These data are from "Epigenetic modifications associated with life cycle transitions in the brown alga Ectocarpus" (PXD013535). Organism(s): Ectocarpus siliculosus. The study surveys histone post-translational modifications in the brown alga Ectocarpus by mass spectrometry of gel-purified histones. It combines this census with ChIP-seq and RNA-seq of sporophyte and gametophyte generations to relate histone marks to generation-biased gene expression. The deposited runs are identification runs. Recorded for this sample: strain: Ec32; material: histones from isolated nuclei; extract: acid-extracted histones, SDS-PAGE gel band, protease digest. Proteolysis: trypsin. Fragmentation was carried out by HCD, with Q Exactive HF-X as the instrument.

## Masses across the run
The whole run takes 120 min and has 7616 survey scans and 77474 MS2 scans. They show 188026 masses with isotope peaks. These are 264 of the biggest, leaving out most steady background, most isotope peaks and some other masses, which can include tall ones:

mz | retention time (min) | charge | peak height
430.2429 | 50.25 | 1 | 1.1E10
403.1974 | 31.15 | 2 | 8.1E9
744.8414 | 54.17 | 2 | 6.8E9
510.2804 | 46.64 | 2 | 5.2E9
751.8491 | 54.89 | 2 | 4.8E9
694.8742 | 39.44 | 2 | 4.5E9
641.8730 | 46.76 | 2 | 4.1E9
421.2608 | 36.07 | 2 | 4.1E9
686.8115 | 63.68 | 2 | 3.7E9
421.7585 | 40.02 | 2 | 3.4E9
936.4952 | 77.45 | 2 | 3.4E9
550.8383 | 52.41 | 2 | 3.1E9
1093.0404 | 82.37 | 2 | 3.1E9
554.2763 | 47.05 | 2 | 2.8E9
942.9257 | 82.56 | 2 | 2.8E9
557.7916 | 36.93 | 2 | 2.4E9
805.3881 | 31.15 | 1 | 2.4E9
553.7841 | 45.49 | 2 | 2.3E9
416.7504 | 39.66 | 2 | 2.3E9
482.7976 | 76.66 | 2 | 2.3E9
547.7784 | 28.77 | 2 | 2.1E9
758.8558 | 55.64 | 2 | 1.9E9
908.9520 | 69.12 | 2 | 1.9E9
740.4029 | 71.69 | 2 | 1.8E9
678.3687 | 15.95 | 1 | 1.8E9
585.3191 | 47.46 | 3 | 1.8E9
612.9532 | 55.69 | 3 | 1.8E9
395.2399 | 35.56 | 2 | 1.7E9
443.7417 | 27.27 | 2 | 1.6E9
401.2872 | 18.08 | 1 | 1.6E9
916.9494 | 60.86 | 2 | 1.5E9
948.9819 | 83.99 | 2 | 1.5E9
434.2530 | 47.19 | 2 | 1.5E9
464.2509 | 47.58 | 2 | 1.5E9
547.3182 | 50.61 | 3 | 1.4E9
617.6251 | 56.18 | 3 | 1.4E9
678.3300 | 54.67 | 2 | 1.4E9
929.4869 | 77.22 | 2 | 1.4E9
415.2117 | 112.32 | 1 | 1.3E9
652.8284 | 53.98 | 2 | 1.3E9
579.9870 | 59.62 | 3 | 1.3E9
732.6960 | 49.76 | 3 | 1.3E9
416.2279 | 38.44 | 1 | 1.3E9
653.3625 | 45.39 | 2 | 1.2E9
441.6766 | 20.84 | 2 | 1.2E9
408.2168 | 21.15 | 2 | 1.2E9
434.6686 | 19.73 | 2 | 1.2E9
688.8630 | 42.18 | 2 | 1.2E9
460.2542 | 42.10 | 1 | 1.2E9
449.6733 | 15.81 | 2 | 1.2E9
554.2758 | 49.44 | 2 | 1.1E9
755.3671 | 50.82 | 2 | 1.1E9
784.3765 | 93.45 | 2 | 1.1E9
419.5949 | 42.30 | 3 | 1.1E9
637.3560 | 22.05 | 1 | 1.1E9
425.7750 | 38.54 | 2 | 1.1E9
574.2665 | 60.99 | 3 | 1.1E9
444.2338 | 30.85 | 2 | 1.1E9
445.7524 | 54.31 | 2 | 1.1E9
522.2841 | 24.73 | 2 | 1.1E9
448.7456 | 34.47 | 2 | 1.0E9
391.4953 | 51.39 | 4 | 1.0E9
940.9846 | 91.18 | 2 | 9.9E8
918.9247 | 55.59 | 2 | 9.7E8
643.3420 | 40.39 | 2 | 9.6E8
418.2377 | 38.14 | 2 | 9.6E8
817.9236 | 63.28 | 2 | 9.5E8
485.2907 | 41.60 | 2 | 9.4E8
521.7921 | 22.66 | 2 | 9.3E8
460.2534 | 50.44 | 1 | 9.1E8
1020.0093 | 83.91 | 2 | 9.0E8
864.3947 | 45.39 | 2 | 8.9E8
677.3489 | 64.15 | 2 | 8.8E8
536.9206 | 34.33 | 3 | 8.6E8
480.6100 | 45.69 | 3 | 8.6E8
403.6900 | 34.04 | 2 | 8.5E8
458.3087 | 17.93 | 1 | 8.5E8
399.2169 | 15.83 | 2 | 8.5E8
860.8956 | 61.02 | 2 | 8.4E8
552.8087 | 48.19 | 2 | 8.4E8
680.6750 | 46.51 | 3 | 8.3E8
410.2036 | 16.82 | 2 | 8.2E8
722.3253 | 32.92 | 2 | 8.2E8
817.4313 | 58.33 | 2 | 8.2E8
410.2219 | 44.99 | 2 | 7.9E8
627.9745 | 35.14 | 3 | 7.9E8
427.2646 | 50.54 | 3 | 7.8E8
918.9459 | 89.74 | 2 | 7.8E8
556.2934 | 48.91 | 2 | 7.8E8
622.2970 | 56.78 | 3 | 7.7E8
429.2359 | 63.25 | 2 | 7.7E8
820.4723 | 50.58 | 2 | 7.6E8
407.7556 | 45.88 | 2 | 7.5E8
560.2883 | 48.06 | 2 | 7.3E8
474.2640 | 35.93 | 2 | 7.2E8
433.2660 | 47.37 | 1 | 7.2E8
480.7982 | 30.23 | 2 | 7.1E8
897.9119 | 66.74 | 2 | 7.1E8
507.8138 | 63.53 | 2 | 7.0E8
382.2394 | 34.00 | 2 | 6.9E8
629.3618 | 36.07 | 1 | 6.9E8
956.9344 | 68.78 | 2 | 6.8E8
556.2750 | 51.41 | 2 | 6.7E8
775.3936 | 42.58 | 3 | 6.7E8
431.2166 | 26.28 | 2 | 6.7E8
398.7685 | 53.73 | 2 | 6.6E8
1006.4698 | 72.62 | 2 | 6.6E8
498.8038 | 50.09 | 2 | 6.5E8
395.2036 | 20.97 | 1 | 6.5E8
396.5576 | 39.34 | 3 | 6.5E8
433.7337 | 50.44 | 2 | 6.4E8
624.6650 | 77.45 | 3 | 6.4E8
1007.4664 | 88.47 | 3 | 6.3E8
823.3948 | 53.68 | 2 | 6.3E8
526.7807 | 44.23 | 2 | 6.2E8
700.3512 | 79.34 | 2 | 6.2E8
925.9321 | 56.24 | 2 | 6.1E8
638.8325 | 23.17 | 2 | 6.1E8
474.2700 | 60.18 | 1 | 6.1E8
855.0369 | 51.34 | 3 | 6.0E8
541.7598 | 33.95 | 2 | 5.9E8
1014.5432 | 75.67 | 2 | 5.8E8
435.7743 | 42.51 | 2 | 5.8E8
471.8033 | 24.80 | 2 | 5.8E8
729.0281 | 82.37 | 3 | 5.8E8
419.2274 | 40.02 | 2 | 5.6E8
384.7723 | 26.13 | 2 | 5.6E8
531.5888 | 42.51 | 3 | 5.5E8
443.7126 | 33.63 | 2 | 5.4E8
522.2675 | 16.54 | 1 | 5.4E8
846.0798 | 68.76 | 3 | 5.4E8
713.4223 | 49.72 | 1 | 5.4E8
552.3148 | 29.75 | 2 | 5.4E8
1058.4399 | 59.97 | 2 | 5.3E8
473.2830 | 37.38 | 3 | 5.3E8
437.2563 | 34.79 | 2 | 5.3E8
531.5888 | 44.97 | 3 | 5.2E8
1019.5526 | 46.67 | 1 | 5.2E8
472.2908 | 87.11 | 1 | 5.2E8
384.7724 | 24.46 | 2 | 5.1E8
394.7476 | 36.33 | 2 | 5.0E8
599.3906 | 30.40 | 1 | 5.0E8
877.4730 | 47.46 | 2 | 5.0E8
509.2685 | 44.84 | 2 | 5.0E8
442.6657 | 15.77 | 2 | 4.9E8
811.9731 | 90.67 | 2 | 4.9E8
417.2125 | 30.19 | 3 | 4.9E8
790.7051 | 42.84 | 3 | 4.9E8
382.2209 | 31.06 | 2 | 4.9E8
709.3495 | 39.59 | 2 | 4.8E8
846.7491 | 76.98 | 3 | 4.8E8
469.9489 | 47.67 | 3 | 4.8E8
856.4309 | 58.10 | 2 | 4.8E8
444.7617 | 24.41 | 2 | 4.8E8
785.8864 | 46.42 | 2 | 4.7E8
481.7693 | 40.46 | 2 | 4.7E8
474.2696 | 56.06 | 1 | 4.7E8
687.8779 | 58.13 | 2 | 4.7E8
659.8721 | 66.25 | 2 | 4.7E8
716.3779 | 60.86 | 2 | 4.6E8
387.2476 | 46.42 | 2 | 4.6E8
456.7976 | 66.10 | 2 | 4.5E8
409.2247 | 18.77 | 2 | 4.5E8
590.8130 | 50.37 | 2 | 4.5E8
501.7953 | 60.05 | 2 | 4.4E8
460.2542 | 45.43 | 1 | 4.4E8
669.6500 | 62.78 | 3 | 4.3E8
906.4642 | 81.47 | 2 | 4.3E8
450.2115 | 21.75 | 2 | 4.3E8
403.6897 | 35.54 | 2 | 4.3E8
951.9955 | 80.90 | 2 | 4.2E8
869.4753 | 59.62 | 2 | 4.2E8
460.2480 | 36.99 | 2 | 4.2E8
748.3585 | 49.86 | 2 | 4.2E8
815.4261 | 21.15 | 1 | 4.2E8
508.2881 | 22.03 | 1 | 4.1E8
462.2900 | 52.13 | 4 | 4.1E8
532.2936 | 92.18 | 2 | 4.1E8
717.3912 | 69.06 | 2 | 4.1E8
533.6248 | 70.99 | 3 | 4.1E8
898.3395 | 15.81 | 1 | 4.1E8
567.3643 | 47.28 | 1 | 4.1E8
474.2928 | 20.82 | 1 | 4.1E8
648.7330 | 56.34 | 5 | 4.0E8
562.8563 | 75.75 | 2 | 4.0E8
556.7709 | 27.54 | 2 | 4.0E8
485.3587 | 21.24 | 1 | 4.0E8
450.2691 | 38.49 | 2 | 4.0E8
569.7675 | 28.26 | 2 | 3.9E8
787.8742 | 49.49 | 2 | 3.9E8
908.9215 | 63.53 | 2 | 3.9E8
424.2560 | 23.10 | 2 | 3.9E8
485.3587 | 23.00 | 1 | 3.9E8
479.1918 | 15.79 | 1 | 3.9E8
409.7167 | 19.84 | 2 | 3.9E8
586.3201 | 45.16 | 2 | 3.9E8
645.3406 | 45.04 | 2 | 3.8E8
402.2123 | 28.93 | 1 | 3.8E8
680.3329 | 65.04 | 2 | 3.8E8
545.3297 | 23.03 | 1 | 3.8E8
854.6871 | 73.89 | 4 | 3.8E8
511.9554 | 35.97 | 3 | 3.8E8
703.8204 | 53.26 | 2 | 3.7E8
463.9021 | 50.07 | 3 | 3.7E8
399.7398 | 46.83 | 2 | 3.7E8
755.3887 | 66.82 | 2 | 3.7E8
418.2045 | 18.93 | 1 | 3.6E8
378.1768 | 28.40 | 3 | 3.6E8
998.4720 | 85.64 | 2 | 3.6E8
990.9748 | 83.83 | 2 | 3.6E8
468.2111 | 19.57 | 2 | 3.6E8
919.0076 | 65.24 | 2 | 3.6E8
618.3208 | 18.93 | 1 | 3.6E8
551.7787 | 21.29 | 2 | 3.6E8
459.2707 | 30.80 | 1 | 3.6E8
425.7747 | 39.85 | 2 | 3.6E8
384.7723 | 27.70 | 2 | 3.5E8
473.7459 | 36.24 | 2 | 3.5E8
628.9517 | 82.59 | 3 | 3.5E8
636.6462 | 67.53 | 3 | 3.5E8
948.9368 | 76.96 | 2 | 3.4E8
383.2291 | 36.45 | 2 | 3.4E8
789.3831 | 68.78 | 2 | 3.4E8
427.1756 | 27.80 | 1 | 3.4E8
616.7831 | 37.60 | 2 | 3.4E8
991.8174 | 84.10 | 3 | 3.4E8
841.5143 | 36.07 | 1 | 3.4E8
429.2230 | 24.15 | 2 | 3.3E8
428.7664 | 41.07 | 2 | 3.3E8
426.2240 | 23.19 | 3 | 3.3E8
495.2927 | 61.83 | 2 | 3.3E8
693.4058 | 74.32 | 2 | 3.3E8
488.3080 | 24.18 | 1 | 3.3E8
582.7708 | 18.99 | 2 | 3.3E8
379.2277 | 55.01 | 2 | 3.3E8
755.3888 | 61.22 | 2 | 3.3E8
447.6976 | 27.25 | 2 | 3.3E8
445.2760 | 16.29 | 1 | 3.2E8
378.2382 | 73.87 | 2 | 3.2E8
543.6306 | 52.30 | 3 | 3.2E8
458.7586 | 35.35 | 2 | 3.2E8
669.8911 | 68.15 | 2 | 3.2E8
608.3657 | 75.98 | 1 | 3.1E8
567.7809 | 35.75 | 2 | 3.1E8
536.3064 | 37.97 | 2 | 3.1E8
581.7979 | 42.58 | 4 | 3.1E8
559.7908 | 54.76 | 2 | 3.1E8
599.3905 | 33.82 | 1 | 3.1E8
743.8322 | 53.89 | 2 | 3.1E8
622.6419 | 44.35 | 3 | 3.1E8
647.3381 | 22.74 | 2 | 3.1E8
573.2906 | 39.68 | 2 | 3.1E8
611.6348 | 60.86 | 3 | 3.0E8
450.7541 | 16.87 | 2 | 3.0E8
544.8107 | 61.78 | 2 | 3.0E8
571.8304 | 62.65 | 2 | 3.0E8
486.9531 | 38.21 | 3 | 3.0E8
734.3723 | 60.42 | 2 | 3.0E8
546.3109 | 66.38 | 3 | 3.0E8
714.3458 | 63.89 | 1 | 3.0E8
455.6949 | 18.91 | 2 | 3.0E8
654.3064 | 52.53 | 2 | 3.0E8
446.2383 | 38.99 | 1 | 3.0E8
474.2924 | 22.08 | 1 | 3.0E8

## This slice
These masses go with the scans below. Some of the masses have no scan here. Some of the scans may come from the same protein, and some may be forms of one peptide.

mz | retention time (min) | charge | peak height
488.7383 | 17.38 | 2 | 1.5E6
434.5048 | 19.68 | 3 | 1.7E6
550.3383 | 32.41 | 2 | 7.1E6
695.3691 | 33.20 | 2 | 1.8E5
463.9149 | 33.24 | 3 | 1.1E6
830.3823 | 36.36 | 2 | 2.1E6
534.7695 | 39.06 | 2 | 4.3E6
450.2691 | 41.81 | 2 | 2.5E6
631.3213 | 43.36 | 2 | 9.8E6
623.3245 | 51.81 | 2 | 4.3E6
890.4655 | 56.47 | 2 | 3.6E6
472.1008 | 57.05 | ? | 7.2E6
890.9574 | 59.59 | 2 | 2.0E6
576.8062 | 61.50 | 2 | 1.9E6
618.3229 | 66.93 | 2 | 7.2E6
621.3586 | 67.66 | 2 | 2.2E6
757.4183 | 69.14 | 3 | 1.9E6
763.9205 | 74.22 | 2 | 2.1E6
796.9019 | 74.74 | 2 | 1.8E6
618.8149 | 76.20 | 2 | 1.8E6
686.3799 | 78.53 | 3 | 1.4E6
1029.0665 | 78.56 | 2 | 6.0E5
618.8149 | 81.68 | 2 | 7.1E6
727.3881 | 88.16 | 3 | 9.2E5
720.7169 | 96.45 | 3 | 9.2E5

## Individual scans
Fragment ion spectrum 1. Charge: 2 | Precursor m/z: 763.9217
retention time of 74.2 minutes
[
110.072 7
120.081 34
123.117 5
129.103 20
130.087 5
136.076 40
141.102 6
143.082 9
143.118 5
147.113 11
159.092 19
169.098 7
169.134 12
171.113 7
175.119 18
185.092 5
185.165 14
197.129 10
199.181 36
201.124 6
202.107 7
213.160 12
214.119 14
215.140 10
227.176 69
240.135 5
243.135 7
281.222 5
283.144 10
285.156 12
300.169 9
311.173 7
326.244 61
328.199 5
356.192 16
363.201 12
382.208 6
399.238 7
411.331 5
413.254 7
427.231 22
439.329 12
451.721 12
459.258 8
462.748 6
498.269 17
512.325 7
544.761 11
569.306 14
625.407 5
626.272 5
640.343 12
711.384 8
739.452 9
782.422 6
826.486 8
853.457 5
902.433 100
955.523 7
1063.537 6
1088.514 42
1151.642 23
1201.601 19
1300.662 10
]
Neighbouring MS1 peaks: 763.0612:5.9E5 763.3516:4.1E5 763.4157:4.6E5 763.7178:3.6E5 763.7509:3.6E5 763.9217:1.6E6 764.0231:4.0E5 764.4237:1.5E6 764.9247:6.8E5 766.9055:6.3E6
Annotation: immonium W 159.092; y1 175.119; IV-CO internal 185.165; a2 199.181; IV internal 213.160; NV internal 214.119; b2 227.176; IW internal 300.169; b3 326.244; y3 363.201; VIW internal 399.238; a4 411.331; b4 439.329; y8 2+ 451.721; IVIW internal 512.325; y9 2+ 544.761; b5 625.407; y8 902.433; y9 1088.514; y10 1201.601; y11 1300.662
Proposed peptides: {"LIVIWPNNVDSTR": "very strong"}
From: Uncharacterized protein (Esi_0030_0134, D8LKK4)

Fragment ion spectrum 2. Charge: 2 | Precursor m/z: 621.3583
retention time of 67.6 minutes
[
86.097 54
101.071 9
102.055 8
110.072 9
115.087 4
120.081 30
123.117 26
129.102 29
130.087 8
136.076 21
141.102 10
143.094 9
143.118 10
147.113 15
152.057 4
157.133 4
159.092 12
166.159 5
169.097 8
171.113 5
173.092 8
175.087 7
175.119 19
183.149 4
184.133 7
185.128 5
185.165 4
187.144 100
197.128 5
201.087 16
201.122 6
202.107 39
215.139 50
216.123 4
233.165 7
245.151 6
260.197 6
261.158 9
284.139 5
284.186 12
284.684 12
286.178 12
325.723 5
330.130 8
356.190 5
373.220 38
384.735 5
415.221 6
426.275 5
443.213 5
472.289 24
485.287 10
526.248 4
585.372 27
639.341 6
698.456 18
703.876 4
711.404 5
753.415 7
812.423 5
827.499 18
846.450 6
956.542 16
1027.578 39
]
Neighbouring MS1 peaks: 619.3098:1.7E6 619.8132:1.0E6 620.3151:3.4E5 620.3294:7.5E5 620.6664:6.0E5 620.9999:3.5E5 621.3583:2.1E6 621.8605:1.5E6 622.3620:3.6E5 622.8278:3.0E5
Annotation: immonium L/I 86.097; immonium E 102.055; LA-CO internal 157.133; AE-CO internal 173.092; y1 175.119; LA internal 185.128; a2 187.144; b2-H2O 197.128; AE internal 201.087; b2 215.139; y5-H2O 2+ 284.186; b3 286.178; AEE internal 330.130; y3-NH3 356.190; y3 373.220; b4 415.221; LAEE internal 443.213; y4 472.289; b5-H2O 526.248; y5 585.372; b6-H2O 639.341; y6 698.456; y7 827.499; y8 956.542; y9 1027.578
Proposed peptides: {"TLAEELLVPTR": "very strong"}
From: Trifunctional purine biosynthetic protein adenosine-3 (Esi_0081_0020, D8LT70)

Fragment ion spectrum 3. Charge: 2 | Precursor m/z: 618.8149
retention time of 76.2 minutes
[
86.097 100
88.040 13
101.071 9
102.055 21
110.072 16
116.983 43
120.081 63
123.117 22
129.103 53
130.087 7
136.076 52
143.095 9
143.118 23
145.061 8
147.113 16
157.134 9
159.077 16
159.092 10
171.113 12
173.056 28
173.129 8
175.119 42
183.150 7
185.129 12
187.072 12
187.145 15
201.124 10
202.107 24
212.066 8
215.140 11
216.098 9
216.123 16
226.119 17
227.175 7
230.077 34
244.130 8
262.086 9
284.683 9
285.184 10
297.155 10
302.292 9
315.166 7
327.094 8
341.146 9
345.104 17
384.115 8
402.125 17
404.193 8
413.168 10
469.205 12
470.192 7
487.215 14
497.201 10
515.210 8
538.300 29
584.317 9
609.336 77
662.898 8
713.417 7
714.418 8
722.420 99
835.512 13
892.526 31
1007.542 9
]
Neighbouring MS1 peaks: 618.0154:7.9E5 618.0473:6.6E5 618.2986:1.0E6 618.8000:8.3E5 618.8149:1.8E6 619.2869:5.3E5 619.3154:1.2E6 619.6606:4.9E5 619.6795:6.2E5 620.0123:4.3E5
Annotation: immonium L/I 86.097; a1 88.040; immonium Y 136.076; GL-CO internal 143.118; a2 145.061; LA-CO internal 157.134; AS internal 159.077; GL internal 171.113; b2 173.056; y1 175.119; LA internal 185.129; b3-H2O 212.066; LL internal 227.175; b3 230.077; b4-H2O 327.094; b4 345.104; b5-H2O 384.115; b5 402.125; a6 487.215; b6-H2O 497.201; b6 515.210; y4 538.300; y5 609.336; y6 722.420; y7 835.512; y8 892.526
Proposed peptides: {"N[+0.9840]GGDGLLASYLR": "very strong"}
From: Uncharacterized protein (Esi_0753_0002, D7G6L5)

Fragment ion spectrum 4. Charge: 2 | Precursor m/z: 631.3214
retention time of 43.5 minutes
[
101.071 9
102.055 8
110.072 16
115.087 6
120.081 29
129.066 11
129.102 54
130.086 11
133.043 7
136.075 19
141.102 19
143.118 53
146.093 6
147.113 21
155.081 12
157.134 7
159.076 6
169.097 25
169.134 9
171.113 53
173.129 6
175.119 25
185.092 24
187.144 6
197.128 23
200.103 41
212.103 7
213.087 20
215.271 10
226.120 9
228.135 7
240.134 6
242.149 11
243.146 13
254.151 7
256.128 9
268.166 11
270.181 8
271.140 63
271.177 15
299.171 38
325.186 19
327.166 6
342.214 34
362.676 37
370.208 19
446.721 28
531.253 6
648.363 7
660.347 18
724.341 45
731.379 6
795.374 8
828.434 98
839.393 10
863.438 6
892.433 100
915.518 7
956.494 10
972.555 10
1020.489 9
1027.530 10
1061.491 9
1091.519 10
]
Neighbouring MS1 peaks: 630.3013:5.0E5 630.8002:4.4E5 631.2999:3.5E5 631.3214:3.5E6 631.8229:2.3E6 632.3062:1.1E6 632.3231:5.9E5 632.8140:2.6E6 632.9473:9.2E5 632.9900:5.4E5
Annotation: immonium F 120.081; a2 143.118; b2 171.113; y1 175.119; AGA internal 200.103; GAP internal 226.120; VAG internal 228.135; APA internal 240.134; b3 242.149; APS internal 256.128; a4 271.177; b4 299.171; a5 342.214; y6 2+ 362.676; b5 370.208; y8 2+ 446.721; y6-CH4SO 660.347; y6 724.341; y7-CH4SO 731.379; y7 795.374; y8-CH4SO 828.434; y8 892.433; y10-CH4SO 956.494; y10 1020.489; y11-CH4SO 1027.530; y11 1091.519
Proposed peptides: {"AVAGAPAPSFAM[+15.9949]R": "very strong"}
From: Uncharacterized protein (Esi_0753_0002, D7G6L5)

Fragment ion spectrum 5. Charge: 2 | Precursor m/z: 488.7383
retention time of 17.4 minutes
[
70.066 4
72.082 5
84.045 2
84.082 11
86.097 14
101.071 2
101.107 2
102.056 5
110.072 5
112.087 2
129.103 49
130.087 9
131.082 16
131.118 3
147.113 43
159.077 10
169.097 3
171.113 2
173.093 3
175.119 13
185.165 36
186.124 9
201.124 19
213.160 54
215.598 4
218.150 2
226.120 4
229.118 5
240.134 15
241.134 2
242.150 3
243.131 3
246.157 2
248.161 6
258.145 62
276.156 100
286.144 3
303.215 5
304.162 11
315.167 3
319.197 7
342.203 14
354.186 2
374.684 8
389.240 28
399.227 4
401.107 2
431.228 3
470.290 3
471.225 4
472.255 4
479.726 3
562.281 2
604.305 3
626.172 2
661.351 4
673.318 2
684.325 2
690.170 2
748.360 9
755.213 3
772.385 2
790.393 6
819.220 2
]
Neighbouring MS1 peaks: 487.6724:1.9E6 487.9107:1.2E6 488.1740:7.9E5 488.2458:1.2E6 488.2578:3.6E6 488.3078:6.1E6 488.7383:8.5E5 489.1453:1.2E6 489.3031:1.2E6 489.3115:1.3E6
Annotation: immonium E-H2O 84.045; immonium K-NH3 84.082; immonium L/I 86.097; immonium K 101.107; immonium E 102.056; immonium R-NH3 112.087; y1 175.119; a2 201.124; b2 229.118; a3 258.145; b3 286.144; y2 304.162; LGSG internal 315.167; y7 2+ 374.684; y8 2+ 431.228; y5 604.305; b7 673.318; y7 748.360
Proposed peptides: {"DLGSGKDER": "very strong"}
From: Uncharacterized protein (Esi_0342_0034, D7FYF1)

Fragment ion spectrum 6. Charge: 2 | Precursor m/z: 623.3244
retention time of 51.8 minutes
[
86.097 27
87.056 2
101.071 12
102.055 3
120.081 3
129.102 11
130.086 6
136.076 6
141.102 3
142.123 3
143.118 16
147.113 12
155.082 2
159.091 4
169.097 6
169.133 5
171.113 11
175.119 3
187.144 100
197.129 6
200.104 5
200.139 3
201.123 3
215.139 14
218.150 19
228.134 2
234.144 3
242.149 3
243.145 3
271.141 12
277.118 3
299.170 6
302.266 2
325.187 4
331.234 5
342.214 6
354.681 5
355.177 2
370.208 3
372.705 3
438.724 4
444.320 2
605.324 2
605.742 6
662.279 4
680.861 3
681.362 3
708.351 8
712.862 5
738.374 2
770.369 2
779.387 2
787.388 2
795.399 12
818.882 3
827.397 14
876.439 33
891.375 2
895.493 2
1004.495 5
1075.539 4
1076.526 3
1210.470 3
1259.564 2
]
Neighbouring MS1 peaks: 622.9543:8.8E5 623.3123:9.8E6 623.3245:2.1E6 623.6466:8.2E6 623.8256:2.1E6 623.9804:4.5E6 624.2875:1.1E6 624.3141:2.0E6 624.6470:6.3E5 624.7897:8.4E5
Relative to scan 4, the neutral mass is about 15.99 Da lighter. Shared peaks include scan 4's b2, b3, b4, b5 and y1. Moved by the same mass, divided by the ion's charge: scan 4's y6 to 708.351, y6 2+ to 354.681, y7 to 779.387, y8 to 876.439, y8 2+ to 438.724.
Annotation: immonium F 120.081; a2 143.118; b2 171.113; y1 175.119; AGA internal 200.104; VAG internal 228.134; b3 242.149; b4 299.170; a5 342.214; y6 2+ 354.681; b5 370.208; y8 2+ 438.724; y6 708.351; y7 779.387; y8 876.439; y10 1004.495; y11 1075.539
Proposed peptides: {"AVAGAPAPSFAMR": "very strong"}
From: Uncharacterized protein (Esi_0753_0002, D7G6L5)

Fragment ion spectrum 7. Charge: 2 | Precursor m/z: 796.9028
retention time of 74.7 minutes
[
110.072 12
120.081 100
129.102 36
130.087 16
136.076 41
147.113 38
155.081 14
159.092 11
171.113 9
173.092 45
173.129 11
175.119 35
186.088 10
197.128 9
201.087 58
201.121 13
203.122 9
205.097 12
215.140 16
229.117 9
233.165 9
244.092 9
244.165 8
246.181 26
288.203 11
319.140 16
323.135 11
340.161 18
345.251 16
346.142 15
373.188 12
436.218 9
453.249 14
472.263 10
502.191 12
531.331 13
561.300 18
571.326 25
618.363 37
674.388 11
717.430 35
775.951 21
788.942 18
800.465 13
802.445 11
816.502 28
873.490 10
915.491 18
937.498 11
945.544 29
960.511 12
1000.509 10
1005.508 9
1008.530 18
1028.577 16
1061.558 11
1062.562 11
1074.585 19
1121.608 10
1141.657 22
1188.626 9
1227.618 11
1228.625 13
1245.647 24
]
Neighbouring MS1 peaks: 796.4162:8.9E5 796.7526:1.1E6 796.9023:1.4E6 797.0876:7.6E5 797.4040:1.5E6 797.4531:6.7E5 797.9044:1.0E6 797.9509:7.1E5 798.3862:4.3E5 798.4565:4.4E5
Annotation: none
Proposed peptides: unknown
A peptide near this m/z would explain some peaks: AMIAHFITGGVEVTSAQITAVDR/3 at m/z 796.42, with y1 175.119; y5 561.300; y6 674.388; y7 802.445; y9 960.511; y10 1061.558; b12 1227.618

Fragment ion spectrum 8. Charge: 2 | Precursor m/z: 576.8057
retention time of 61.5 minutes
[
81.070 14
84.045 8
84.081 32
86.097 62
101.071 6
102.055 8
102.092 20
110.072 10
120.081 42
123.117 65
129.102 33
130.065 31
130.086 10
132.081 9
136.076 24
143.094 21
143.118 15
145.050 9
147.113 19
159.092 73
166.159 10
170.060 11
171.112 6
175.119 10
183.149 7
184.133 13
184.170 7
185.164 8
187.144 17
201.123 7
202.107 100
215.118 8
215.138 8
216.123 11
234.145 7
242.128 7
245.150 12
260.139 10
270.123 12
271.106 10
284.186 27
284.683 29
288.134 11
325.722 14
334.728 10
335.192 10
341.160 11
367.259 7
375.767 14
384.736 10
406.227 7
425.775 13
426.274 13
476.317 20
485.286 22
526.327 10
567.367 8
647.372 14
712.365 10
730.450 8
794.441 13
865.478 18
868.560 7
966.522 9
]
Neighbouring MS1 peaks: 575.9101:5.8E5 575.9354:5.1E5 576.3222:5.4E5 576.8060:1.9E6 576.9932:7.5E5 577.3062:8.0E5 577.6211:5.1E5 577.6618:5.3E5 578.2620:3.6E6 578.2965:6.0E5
Annotation: immonium K-NH3 84.081; immonium L/I 86.097; immonium F 120.081; y1-H2O 129.102; y1-NH3 130.086; y1 147.113; immonium W 159.092; y2 234.145; a2 260.139; b2-H2O 270.123; b2 288.134; y3 335.192; b3-H2O 341.160; y4 406.227; y7 647.372; y8 794.441; y9 865.478; y10 966.522
Proposed peptides: {"WTAFGALATSK": "very strong"}
From: Uncharacterized protein (Esi_0342_0034, D7FYF1)

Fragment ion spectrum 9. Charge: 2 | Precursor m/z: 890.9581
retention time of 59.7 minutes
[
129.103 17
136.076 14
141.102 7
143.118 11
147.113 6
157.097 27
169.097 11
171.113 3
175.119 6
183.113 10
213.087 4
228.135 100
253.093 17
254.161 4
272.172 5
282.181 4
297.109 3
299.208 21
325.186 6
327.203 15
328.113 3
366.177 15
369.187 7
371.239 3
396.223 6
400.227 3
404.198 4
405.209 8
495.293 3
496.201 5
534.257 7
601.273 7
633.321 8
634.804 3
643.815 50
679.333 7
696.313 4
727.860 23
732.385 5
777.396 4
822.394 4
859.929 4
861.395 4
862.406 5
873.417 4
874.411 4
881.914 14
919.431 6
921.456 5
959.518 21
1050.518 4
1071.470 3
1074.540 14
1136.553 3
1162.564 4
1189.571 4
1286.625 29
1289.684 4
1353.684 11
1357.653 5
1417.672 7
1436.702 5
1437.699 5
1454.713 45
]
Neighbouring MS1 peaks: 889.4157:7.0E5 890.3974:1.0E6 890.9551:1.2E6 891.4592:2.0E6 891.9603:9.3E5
Annotation: a2 129.103; PA-CO internal 141.102; VA-CO internal 143.118; y1 147.113; b2 157.097; PA internal 169.097; VA internal 171.113; PD internal 213.087; b3 228.135; a4 299.208; b4 327.203; PDN[+0.9840] internal 328.113; y4 405.209; b6 495.293; PAPDN[+0.9840] internal 496.201; y5 534.257; y6 633.321; y13-H2O 2+ 634.804; y13 2+ 643.815; y14 2+ 679.333; y15 2+ 727.860; y7 732.385; y16 2+ 777.396; b9 822.394; y10 959.518; y11 1074.540; y12 1189.571; y13 1286.625; y14 1357.653; y15-H2O 1436.702; y15-NH3 1437.699; y15 1454.713
Proposed peptides: {"GVAVPAPDN[+0.9840]GGLVVESGNK": "very strong"}
From: Uncharacterized protein (Esi_0753_0002, D7G6L5)

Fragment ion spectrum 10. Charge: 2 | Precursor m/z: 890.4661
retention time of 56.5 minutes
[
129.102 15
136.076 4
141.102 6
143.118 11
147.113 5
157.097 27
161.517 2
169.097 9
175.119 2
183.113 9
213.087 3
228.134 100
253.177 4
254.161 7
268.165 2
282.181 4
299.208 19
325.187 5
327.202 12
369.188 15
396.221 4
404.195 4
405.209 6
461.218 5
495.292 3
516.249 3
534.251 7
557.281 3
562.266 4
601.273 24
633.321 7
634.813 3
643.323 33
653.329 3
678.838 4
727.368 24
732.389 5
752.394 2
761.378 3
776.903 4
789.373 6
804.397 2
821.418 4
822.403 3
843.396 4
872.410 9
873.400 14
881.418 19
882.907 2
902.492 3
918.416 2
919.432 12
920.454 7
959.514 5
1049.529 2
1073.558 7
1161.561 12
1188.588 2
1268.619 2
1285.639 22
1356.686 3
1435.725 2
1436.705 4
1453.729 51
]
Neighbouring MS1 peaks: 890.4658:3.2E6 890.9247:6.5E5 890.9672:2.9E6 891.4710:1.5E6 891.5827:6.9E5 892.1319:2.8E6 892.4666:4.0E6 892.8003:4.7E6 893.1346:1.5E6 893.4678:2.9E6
Relative to scan 9, this peptide measures about 0.98 Da lighter. The peaks in common include that scan's b4, b6, y1, y4, y5, y6, y7 and y10. Shifted by that mass, divided by the ion's charge: that scan's b9 to 821.418, y11 to 1073.558, y12 to 1188.588, y13 to 1285.639, y13 2+ to 643.323.
Annotation: a2 129.102; PA-CO internal 141.102; y1 147.113; b2 157.097; PA internal 169.097; PD internal 213.087; b3 228.134; AVP internal 268.165; a4 299.208; b4 327.202; y4 405.209; b6 495.292; y5 534.251; y6 633.321; y13-NH3 2+ 634.813; y13 2+ 643.323; y14 2+ 678.838; y15 2+ 727.368; y7 732.389; y16 2+ 776.903; b9-NH3 804.397; b9 821.418; y9 902.492; y10 959.514; y11 1073.558; y12 1188.588; y13-NH3 1268.619; y13 1285.639; y14 1356.686; y15-H2O 1435.725; y15-NH3 1436.705; y15 1453.729
Proposed peptides: {"GVAVPAPDNGGLVVESGNK": "very strong"}
From: Uncharacterized protein (Esi_0753_0002, D7G6L5)

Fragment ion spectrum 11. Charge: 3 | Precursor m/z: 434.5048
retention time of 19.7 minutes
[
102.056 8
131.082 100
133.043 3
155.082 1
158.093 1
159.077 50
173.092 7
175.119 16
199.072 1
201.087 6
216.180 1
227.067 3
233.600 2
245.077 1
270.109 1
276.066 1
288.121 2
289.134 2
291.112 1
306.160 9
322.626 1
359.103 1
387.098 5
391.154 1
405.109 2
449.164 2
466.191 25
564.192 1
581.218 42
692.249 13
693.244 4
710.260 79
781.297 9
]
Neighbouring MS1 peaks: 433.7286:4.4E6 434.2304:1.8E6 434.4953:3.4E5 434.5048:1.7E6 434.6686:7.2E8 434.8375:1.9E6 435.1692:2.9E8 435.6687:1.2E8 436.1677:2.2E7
Annotation: none
Proposed peptides: unassigned

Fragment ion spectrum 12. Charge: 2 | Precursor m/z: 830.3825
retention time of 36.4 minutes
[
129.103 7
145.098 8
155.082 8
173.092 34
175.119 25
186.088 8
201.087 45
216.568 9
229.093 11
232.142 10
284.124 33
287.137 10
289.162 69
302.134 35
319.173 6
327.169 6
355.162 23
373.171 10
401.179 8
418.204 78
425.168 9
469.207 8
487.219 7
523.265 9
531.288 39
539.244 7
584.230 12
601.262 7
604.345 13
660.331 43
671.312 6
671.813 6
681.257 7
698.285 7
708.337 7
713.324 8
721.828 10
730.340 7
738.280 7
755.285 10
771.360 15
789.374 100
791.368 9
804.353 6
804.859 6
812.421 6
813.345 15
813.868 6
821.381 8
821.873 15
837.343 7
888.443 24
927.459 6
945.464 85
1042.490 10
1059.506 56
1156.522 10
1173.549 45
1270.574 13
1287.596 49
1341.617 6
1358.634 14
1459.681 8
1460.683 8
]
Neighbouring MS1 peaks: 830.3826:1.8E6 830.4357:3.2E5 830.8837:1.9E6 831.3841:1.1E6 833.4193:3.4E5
Annotation: a2 173.092; y1 175.119; AN internal 186.088; b2 201.087; NN internal 229.093; y2 232.142; b3-H2O 284.124; TAN internal 287.137; y3 289.162; b3 302.134; b4-H2O 355.162; b4 373.171; y4-NH3 401.179; y4 418.204; b5-H2O 469.207; b5 487.219; y5 531.288; b6-NH3 584.230; b6 601.262; y6 660.331; y13-NH3 2+ 671.312; y13-NH3 2+ iso1 671.813; y14-NH3 2+ 721.828; y14 2+ 730.340; y7-H2O 771.360; y7 789.374; precursor-H2O 2+ 821.381; precursor-NH3 2+ 821.873; y8 888.443; y9-H2O 927.459; y9 945.464; y10 1059.506; y11-NH3 1156.522; y11 1173.549; y12-NH3 1270.574; y12 1287.596; y13 1358.634; y14 1459.681; y14 iso1 1460.683
Proposed peptides: {"AETANNNGVEEIEGGR": "very strong"}
From: Uncharacterized protein (Esi_0342_0034, D7FYF1)

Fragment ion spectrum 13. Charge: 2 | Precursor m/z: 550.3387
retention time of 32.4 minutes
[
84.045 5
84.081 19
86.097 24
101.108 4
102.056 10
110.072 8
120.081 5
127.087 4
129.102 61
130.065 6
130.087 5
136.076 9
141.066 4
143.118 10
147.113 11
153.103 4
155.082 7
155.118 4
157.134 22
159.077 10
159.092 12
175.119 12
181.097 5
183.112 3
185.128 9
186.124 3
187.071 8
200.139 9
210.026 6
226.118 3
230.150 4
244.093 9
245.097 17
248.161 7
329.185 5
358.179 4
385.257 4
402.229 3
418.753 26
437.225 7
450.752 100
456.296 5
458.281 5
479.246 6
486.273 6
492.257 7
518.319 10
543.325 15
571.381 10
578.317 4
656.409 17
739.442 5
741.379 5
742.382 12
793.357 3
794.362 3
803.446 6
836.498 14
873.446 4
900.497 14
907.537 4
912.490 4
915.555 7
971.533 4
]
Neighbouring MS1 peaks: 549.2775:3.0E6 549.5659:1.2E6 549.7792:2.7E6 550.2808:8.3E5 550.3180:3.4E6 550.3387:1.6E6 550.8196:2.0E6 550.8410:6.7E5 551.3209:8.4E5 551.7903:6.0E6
Annotation: immonium K-NH3 84.081; immonium L/I 86.097; immonium K 101.108; y1-H2O 129.102; y1-NH3 130.087; y1 147.113; a2 157.134; b2 185.128; y2-H2O 230.150; y2 248.161; y8 2+ 458.281; y5 571.381; b7 739.442; y8 915.555
Proposed peptides: {"ALDTKPIITK": "very strong"}
From: Uncharacterized protein (Esi_0753_0002, D7G6L5)
Probably co-isolated: KAPM[+15.9949]LSAPLR/2 at m/z 550.32, with y1 175.119; b2 200.139; y3 385.257; y4 456.296; y5 543.325; y6 656.409; y7 803.446; y8 900.497; y9 971.533

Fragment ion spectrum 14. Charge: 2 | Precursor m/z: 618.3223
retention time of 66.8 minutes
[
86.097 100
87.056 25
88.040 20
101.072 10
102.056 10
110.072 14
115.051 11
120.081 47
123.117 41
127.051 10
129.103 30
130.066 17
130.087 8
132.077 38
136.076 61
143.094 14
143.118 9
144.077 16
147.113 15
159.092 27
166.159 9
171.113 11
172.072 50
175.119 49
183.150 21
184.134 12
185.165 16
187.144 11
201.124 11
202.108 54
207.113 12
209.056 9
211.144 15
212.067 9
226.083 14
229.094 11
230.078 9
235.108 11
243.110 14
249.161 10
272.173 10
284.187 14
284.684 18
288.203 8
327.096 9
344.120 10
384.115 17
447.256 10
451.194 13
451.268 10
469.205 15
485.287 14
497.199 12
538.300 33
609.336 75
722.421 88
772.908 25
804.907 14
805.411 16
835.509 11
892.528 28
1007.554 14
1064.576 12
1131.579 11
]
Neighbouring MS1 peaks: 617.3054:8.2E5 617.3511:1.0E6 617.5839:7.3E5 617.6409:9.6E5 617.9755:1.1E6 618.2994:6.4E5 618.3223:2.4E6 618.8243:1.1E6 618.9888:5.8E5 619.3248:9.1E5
Against scan 3, this peptide measures about 0.99 Da lighter. The peaks in common include scan 3's y1, y4, y5, y6, y7 and y8. Shifted by that mass: scan 3's b2 to 172.072, b3 to 229.094, b4 to 344.120.
Annotation: immonium L/I 86.097; a1 87.056; immonium D 88.040; GG internal 115.051; immonium Y 136.076; GL-CO internal 143.118; a2 144.077; GL internal 171.113; b2 172.072; y1 175.119; b3-NH3 212.067; b3 229.094; GGD internal 230.078; y2 288.203; b4-NH3 327.096; b4 344.120; b5-NH3 384.115; y3 451.268; b6-NH3 497.199; y4 538.300; y5 609.336; y6 722.421; y7 835.509; y8 892.528; y9 1007.554; y10 1064.576
Proposed peptides: {"NGGDGLLASYLR": "very strong"}
From: Uncharacterized protein (Esi_0753_0002, D7G6L5)

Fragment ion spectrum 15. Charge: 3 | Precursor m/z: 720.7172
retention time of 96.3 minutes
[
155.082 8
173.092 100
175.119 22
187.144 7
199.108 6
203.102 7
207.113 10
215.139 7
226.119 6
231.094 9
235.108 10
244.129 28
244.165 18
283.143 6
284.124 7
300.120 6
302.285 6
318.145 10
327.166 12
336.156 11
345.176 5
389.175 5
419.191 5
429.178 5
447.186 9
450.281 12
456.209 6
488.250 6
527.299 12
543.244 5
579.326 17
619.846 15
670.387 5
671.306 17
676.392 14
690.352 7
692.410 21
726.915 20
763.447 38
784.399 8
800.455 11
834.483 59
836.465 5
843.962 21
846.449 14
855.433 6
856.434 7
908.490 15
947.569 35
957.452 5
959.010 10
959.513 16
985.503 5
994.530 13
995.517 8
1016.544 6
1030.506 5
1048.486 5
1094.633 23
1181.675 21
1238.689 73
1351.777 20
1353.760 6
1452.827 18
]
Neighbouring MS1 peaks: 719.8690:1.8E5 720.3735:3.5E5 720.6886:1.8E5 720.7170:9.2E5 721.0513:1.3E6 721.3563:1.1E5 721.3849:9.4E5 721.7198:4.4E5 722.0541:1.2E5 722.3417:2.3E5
Annotation: b2-H2O 155.082; b2 173.092; y1 175.119; TL-CO internal 187.144; SF-CO internal 207.113; TL internal 215.139; b3-H2O 226.119; SF internal 235.108; b3 244.129; SFT-H2O internal 318.145; b4-H2O 327.166; SFT internal 336.156; b4 345.176; y3 450.281; b5-H2O 456.209; b6-H2O 543.244; y4 579.326; y11 2+ 619.846; y12 2+ 676.392; y5 692.410; y13 2+ 726.915; y6 763.447; y14 2+ 800.455; y7 834.483; y15 2+ 843.962; y16 2+ 908.490; y8 947.569; y17 2+ 959.010; y17 2+ iso1 959.513; y18 2+ 994.530; b11-H2O 1048.486; y9 1094.633; y10 1181.675; y11 1238.689; y12 1351.777; y13 1452.827
Proposed peptides: {"TAATESFTLGSFLAALEFKR": "very strong"}
From: Uncharacterized protein (Esi_0753_0002, D7G6L5)

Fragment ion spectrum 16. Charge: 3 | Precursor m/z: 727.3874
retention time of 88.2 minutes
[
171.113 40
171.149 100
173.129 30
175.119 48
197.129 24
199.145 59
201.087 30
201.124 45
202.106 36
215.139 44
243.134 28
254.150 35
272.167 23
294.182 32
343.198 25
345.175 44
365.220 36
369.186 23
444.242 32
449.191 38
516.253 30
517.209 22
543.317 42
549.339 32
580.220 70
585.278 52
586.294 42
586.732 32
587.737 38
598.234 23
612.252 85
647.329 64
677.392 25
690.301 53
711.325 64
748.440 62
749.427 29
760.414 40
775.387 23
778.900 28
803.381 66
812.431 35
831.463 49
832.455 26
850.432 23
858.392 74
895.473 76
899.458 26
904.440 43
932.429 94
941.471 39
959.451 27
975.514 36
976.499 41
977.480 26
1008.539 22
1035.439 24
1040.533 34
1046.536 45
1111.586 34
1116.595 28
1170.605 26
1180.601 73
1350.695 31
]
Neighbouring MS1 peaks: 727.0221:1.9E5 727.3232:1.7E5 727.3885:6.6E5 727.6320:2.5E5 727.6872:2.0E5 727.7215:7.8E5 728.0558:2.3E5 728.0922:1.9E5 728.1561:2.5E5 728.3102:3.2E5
Annotation: a2 171.149; b2 199.145; y2 294.182; VTSG internal 345.175; y3 365.220; b5 444.242; b6 543.317; y5 549.339; y6 677.392; y7 748.440; b8-H2O 812.431; y8 895.473; y9 1008.539; y11 1180.601; y13 1350.695
Proposed peptides: {"VVTSGVIC[+71.0371]GIGDIM[+15.9949]AQALAFK": "moderate"}
From: Uncharacterized protein (Esi_0753_0002, D7G6L5), if the peptide is right

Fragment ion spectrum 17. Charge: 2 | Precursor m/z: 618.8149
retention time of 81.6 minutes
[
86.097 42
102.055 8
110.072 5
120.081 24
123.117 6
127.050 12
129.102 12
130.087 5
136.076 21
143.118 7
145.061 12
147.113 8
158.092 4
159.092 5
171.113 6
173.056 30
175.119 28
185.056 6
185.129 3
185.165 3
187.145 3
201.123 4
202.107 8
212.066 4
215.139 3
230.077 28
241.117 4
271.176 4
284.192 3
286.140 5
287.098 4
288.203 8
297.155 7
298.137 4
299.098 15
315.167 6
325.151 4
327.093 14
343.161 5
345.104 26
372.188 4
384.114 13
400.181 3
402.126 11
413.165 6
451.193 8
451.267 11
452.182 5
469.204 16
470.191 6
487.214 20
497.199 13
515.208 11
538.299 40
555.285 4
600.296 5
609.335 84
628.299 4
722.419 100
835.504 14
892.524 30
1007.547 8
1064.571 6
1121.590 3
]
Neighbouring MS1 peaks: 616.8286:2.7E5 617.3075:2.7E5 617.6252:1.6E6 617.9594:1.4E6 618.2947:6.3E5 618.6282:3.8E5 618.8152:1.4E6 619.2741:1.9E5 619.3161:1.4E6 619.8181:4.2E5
The same precursor as scan 3, but 5 min later. Recurring here: scan 3's b5, b6, y1, y4, y5, y6, y7 and y8.
Annotation: immonium L/I 86.097; immonium Y 136.076; GL-CO internal 143.118; a2 145.061; y1-NH3 158.092; GL internal 171.113; b2 173.056; y1 175.119; LA internal 185.129; b3-H2O 212.066; b3 230.077; y2-NH3 271.176; DGL internal 286.140; GGDG internal 287.098; y2 288.203; b4-H2O 327.093; GDGL internal 343.161; b4 345.104; b5-H2O 384.114; b5 402.126; y3 451.267; a6 487.214; b6-H2O 497.199; b6 515.208; y4 538.299; a7 600.296; y5 609.335; b7 628.299; y6 722.419; y7 835.504; y8 892.524; y9 1007.547; y10 1064.571; y11 1121.590
Proposed peptides: {"N[+0.9840]GGDGLLASYLR": "very strong"}
From: Uncharacterized protein (Esi_0753_0002, D7G6L5)

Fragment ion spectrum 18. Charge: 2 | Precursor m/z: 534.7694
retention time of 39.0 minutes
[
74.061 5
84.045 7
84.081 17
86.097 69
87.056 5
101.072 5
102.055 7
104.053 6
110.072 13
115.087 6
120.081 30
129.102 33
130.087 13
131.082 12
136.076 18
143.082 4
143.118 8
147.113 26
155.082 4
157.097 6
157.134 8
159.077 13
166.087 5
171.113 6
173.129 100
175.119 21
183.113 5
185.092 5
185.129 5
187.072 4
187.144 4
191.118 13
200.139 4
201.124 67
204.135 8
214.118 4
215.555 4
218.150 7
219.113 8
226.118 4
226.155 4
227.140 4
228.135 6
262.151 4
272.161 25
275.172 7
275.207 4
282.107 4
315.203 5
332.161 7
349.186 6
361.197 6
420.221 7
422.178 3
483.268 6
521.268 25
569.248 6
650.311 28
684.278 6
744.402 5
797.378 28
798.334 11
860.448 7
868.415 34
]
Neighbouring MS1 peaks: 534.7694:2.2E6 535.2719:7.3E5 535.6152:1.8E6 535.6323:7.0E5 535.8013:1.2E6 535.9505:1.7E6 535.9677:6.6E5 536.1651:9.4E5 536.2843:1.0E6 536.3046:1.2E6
Annotation: immonium T 74.061; immonium E-H2O 84.045; immonium L/I 86.097; immonium E 102.055; immonium F 120.081; AS-CO internal 131.082; LA-CO internal 157.134; AS internal 159.077; a2 173.129; y1 175.119; b2-H2O 183.113; LA internal 185.129; AF-CO internal 191.118; b2 201.124; AF internal 219.113; y2 262.151; b3 272.161; y3 349.186; y4 420.221; y5 521.268; y6 650.311; y7 797.378; y8 868.415
Proposed peptides: {"SLAFETASSR": "very strong"}
From: Uncharacterized protein (Esi_0342_0034, D7FYF1)

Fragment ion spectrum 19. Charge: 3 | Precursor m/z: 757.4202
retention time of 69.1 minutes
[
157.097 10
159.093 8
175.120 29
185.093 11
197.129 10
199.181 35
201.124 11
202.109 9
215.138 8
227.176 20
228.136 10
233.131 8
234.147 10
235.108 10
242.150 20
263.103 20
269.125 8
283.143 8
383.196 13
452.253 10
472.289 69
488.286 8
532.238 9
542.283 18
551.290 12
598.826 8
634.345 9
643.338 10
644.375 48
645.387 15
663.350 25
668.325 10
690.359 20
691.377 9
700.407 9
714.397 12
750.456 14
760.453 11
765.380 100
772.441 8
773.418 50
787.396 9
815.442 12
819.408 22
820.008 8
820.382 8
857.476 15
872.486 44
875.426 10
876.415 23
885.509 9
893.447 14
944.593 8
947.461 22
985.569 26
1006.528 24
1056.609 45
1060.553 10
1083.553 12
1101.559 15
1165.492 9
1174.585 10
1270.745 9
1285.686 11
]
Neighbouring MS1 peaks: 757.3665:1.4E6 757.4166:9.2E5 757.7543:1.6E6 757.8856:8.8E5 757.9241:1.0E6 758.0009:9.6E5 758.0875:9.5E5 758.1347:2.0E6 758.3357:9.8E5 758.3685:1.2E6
Annotation: y1 175.120; y4 488.286; b11-H2O 2+ 542.283; b11 2+ 551.290; b12-H2O 2+ 598.826; b13-H2O 2+ 634.345; y6 644.375; b14-NH3 2+ 691.377; b7 714.397; y7 773.418; b8 815.442; y8 872.486; y9 985.569; y10 1056.609; b11-H2O 1083.553; b11 1101.559; y12 1270.745; b13 1285.686
Proposed peptides: {"GRLTNTATGQTIALVEGVELAR": "very strong"}
From: Uncharacterized protein (Esi_0342_0034, D7FYF1)
Probably co-isolated: LIESYDTNGDGVLQPSEFASK/3 at m/z 757.37, with b2 227.176; y2 234.147; y4 452.253; y6 668.325; y7 765.380; y9 1006.528

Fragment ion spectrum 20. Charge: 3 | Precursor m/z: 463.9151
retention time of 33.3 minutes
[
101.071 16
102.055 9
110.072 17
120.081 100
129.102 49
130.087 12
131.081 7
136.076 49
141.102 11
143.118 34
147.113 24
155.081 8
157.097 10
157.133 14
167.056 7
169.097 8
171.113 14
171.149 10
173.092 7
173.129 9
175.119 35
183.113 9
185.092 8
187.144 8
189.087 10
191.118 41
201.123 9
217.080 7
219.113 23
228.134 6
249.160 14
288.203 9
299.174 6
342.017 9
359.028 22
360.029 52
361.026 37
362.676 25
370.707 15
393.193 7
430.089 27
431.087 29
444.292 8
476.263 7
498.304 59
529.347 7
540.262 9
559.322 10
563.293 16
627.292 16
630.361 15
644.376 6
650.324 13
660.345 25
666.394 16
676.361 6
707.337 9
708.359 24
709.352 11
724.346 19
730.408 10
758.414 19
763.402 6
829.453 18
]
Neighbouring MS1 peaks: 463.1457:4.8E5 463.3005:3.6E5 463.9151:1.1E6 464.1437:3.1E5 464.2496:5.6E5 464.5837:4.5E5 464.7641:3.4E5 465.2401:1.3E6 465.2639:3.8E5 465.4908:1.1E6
Relative to scan 4, this peptide measures about 128.10 Da heavier. Shared peaks include that scan's y1, y6 and y6 2+. Moved by the same mass: scan 4's b5 to 498.304 (b6 here).
Annotation: immonium F 120.081; b3-H2O 2+ 141.102; y1 175.119; b2-NH3 183.113; VAG internal 228.134; y6 2+ 362.676; y3 393.193; y4-CH4SO 476.263; b6 498.304; y4 540.262; y5-CH4SO 563.293; y5 627.292; y6-CH4SO 660.345; b8 666.394; y6 724.346
Proposed peptides: {"KAVAGAPAPSFAM[+15.9949]R": "strong"}
From: Uncharacterized protein (Esi_0753_0002, D7G6L5)
Probably co-isolated: AVQADGVLR/2 at m/z 464.76, with b2 171.113; y2 288.203; b3 299.174; y4 444.292; y5 559.322; y6 630.361; y7 758.414

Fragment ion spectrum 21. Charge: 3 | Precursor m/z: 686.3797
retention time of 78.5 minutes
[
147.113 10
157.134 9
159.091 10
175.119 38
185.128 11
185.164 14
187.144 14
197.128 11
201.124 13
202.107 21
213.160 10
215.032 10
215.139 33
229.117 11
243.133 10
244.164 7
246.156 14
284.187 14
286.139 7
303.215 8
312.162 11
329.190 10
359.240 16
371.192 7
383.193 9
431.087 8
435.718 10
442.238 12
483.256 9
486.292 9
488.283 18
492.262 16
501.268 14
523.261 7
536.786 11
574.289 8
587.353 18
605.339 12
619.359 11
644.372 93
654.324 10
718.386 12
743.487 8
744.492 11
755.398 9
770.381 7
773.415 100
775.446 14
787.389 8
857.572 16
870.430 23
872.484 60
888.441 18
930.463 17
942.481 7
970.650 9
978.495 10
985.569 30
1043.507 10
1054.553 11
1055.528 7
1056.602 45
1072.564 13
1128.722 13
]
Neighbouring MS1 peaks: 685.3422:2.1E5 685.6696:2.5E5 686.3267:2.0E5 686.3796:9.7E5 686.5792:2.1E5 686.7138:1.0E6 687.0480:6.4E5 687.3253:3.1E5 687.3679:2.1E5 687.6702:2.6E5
Against scan 19, this peptide measures about 213.12 Da lighter. The peaks in common include that scan's y1, y4, y6, y7, y8, y9 and y10. Shifted by that mass: that scan's b7 to 501.268 (b5 here), b11 to 888.441 (b9 here), b13 to 1072.564 (b11 here).
Annotation: IA-CO internal 157.134; y1 175.119; IA internal 185.128; LV-CO internal 185.164; a2 187.144; b2-H2O 197.128; VE-CO internal 201.124; LV internal 213.160; b2 215.139; VE internal 229.117; EL internal 243.133; y2 246.156; VEG internal 286.139; y3 359.240; b5-H2O 483.256; y4 488.283; b5 501.268; y5 587.353; y6 644.372; y7-H2O 755.398; y7 773.415; b8 787.389; b9-H2O 870.430; y8 872.484; b9 888.441; y9 985.569; b11-H2O 1054.553; b11-NH3 1055.528; y10 1056.602; b11 1072.564
Proposed peptides: {"LTNTATGQTIALVEGVELAR": "very strong"}
From: Uncharacterized protein (Esi_0342_0034, D7FYF1)

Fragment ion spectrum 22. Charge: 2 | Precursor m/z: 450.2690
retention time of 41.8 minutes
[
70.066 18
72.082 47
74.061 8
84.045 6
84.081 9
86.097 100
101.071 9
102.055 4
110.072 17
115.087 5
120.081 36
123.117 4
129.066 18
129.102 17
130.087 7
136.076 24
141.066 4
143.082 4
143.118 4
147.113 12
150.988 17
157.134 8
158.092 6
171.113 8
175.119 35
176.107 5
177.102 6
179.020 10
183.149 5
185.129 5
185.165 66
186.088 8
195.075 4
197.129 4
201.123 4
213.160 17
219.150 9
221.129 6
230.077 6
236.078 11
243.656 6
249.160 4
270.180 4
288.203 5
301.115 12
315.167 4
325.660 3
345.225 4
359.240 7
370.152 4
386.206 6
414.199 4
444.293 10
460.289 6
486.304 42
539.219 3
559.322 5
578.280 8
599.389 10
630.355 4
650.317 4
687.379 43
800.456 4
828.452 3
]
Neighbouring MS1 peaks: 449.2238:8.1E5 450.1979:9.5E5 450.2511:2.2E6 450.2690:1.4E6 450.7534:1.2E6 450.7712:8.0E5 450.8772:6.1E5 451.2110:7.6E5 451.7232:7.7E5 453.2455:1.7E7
Annotation: immonium V 72.082; immonium L/I 86.097; GA-CO internal 101.071; GA internal 129.066; LG-CO internal 143.118; y1-NH3 158.092; LG internal 171.113; y1 175.119; a2 185.165; b2 213.160; b3 270.180; y3 345.225; y4 444.293; y5 559.322; y6 630.355; y7 687.379; y8 800.456
Proposed peptides: {"VLGADVAVR": "very strong"}
From: Trifunctional purine biosynthetic protein adenosine-3 (Esi_0081_0020, D8LT70)

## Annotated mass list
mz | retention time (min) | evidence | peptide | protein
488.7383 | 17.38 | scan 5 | DLGSGKDER | Uncharacterized protein (D7FYF1)
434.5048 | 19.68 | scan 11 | unassigned | -
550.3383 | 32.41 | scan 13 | ALDTKPIITK | Uncharacterized protein (D7G6L5)
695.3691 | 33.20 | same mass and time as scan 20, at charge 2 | KAVAGAPAPSFAM[+15.9949]R | Uncharacterized protein (D7G6L5)
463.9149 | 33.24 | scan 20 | KAVAGAPAPSFAM[+15.9949]R | Uncharacterized protein (D7G6L5)
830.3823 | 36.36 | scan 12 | AETANNNGVEEIEGGR | Uncharacterized protein (D7FYF1)
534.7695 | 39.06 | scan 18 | SLAFETASSR | Uncharacterized protein (D7FYF1)
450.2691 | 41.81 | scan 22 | VLGADVAVR | Trifunctional purine biosynthetic protein adenosine-3 (D8LT70)
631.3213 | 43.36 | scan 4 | AVAGAPAPSFAM[+15.9949]R | Uncharacterized protein (D7G6L5)
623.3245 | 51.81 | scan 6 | AVAGAPAPSFAMR | Uncharacterized protein (D7G6L5)
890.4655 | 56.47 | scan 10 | GVAVPAPDNGGLVVESGNK | Uncharacterized protein (D7G6L5)
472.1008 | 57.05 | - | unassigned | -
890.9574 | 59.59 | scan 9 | GVAVPAPDN[+0.9840]GGLVVESGNK | Uncharacterized protein (D7G6L5)
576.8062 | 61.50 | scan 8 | WTAFGALATSK | Uncharacterized protein (D7FYF1)
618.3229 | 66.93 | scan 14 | NGGDGLLASYLR | Uncharacterized protein (D7G6L5)
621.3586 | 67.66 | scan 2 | TLAEELLVPTR | Trifunctional purine biosynthetic protein adenosine-3 (D8LT70)
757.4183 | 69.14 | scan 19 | GRLTNTATGQTIALVEGVELAR | Uncharacterized protein (D7FYF1)
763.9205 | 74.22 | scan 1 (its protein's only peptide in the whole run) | LIVIWPNNVDSTR | Uncharacterized protein (D8LKK4) (rests on one peptide)
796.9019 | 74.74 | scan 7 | unassigned | -
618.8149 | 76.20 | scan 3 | N[+0.9840]GGDGLLASYLR | Uncharacterized protein (D7G6L5)
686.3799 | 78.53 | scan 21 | LTNTATGQTIALVEGVELAR | Uncharacterized protein (D7FYF1)
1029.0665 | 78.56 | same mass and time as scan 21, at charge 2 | LTNTATGQTIALVEGVELAR | Uncharacterized protein (D7FYF1)
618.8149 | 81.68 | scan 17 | N[+0.9840]GGDGLLASYLR | Uncharacterized protein (D7G6L5)
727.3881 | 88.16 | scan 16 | VVTSGVIC[+71.0371]GIGDIM[+15.9949]AQALAFK (uncertain) | Uncharacterized protein (D7G6L5), if the peptide is right
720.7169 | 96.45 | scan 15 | TAATESFTLGSFLAALEFKR | Uncharacterized protein (D7G6L5)

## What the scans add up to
- Scans 2 and 22: 2 peptides of Trifunctional purine biosynthetic protein adenosine-3 (Esi_0081_0020, D8LT70). These scans cover residues 1017-1027 and 1060-1068 of its 1217 residues.
- Scans 3, 4, 6, 9, 10, 13, 14, 15, 17 and 20: 6 peptides of Uncharacterized protein (Esi_0753_0002, D7G6L5). These scans cover residues 68-108, 130-149 and 180-193 of its 294 residues. Scan 16 may belong here too.
- Scans 5, 8, 12, 18, 19 and 21: 6 peptides of Uncharacterized protein (Esi_0342_0034, D7FYF1). These scans cover residues 3-34, 74-84, 144-159 and 169-177 of its 411 residues.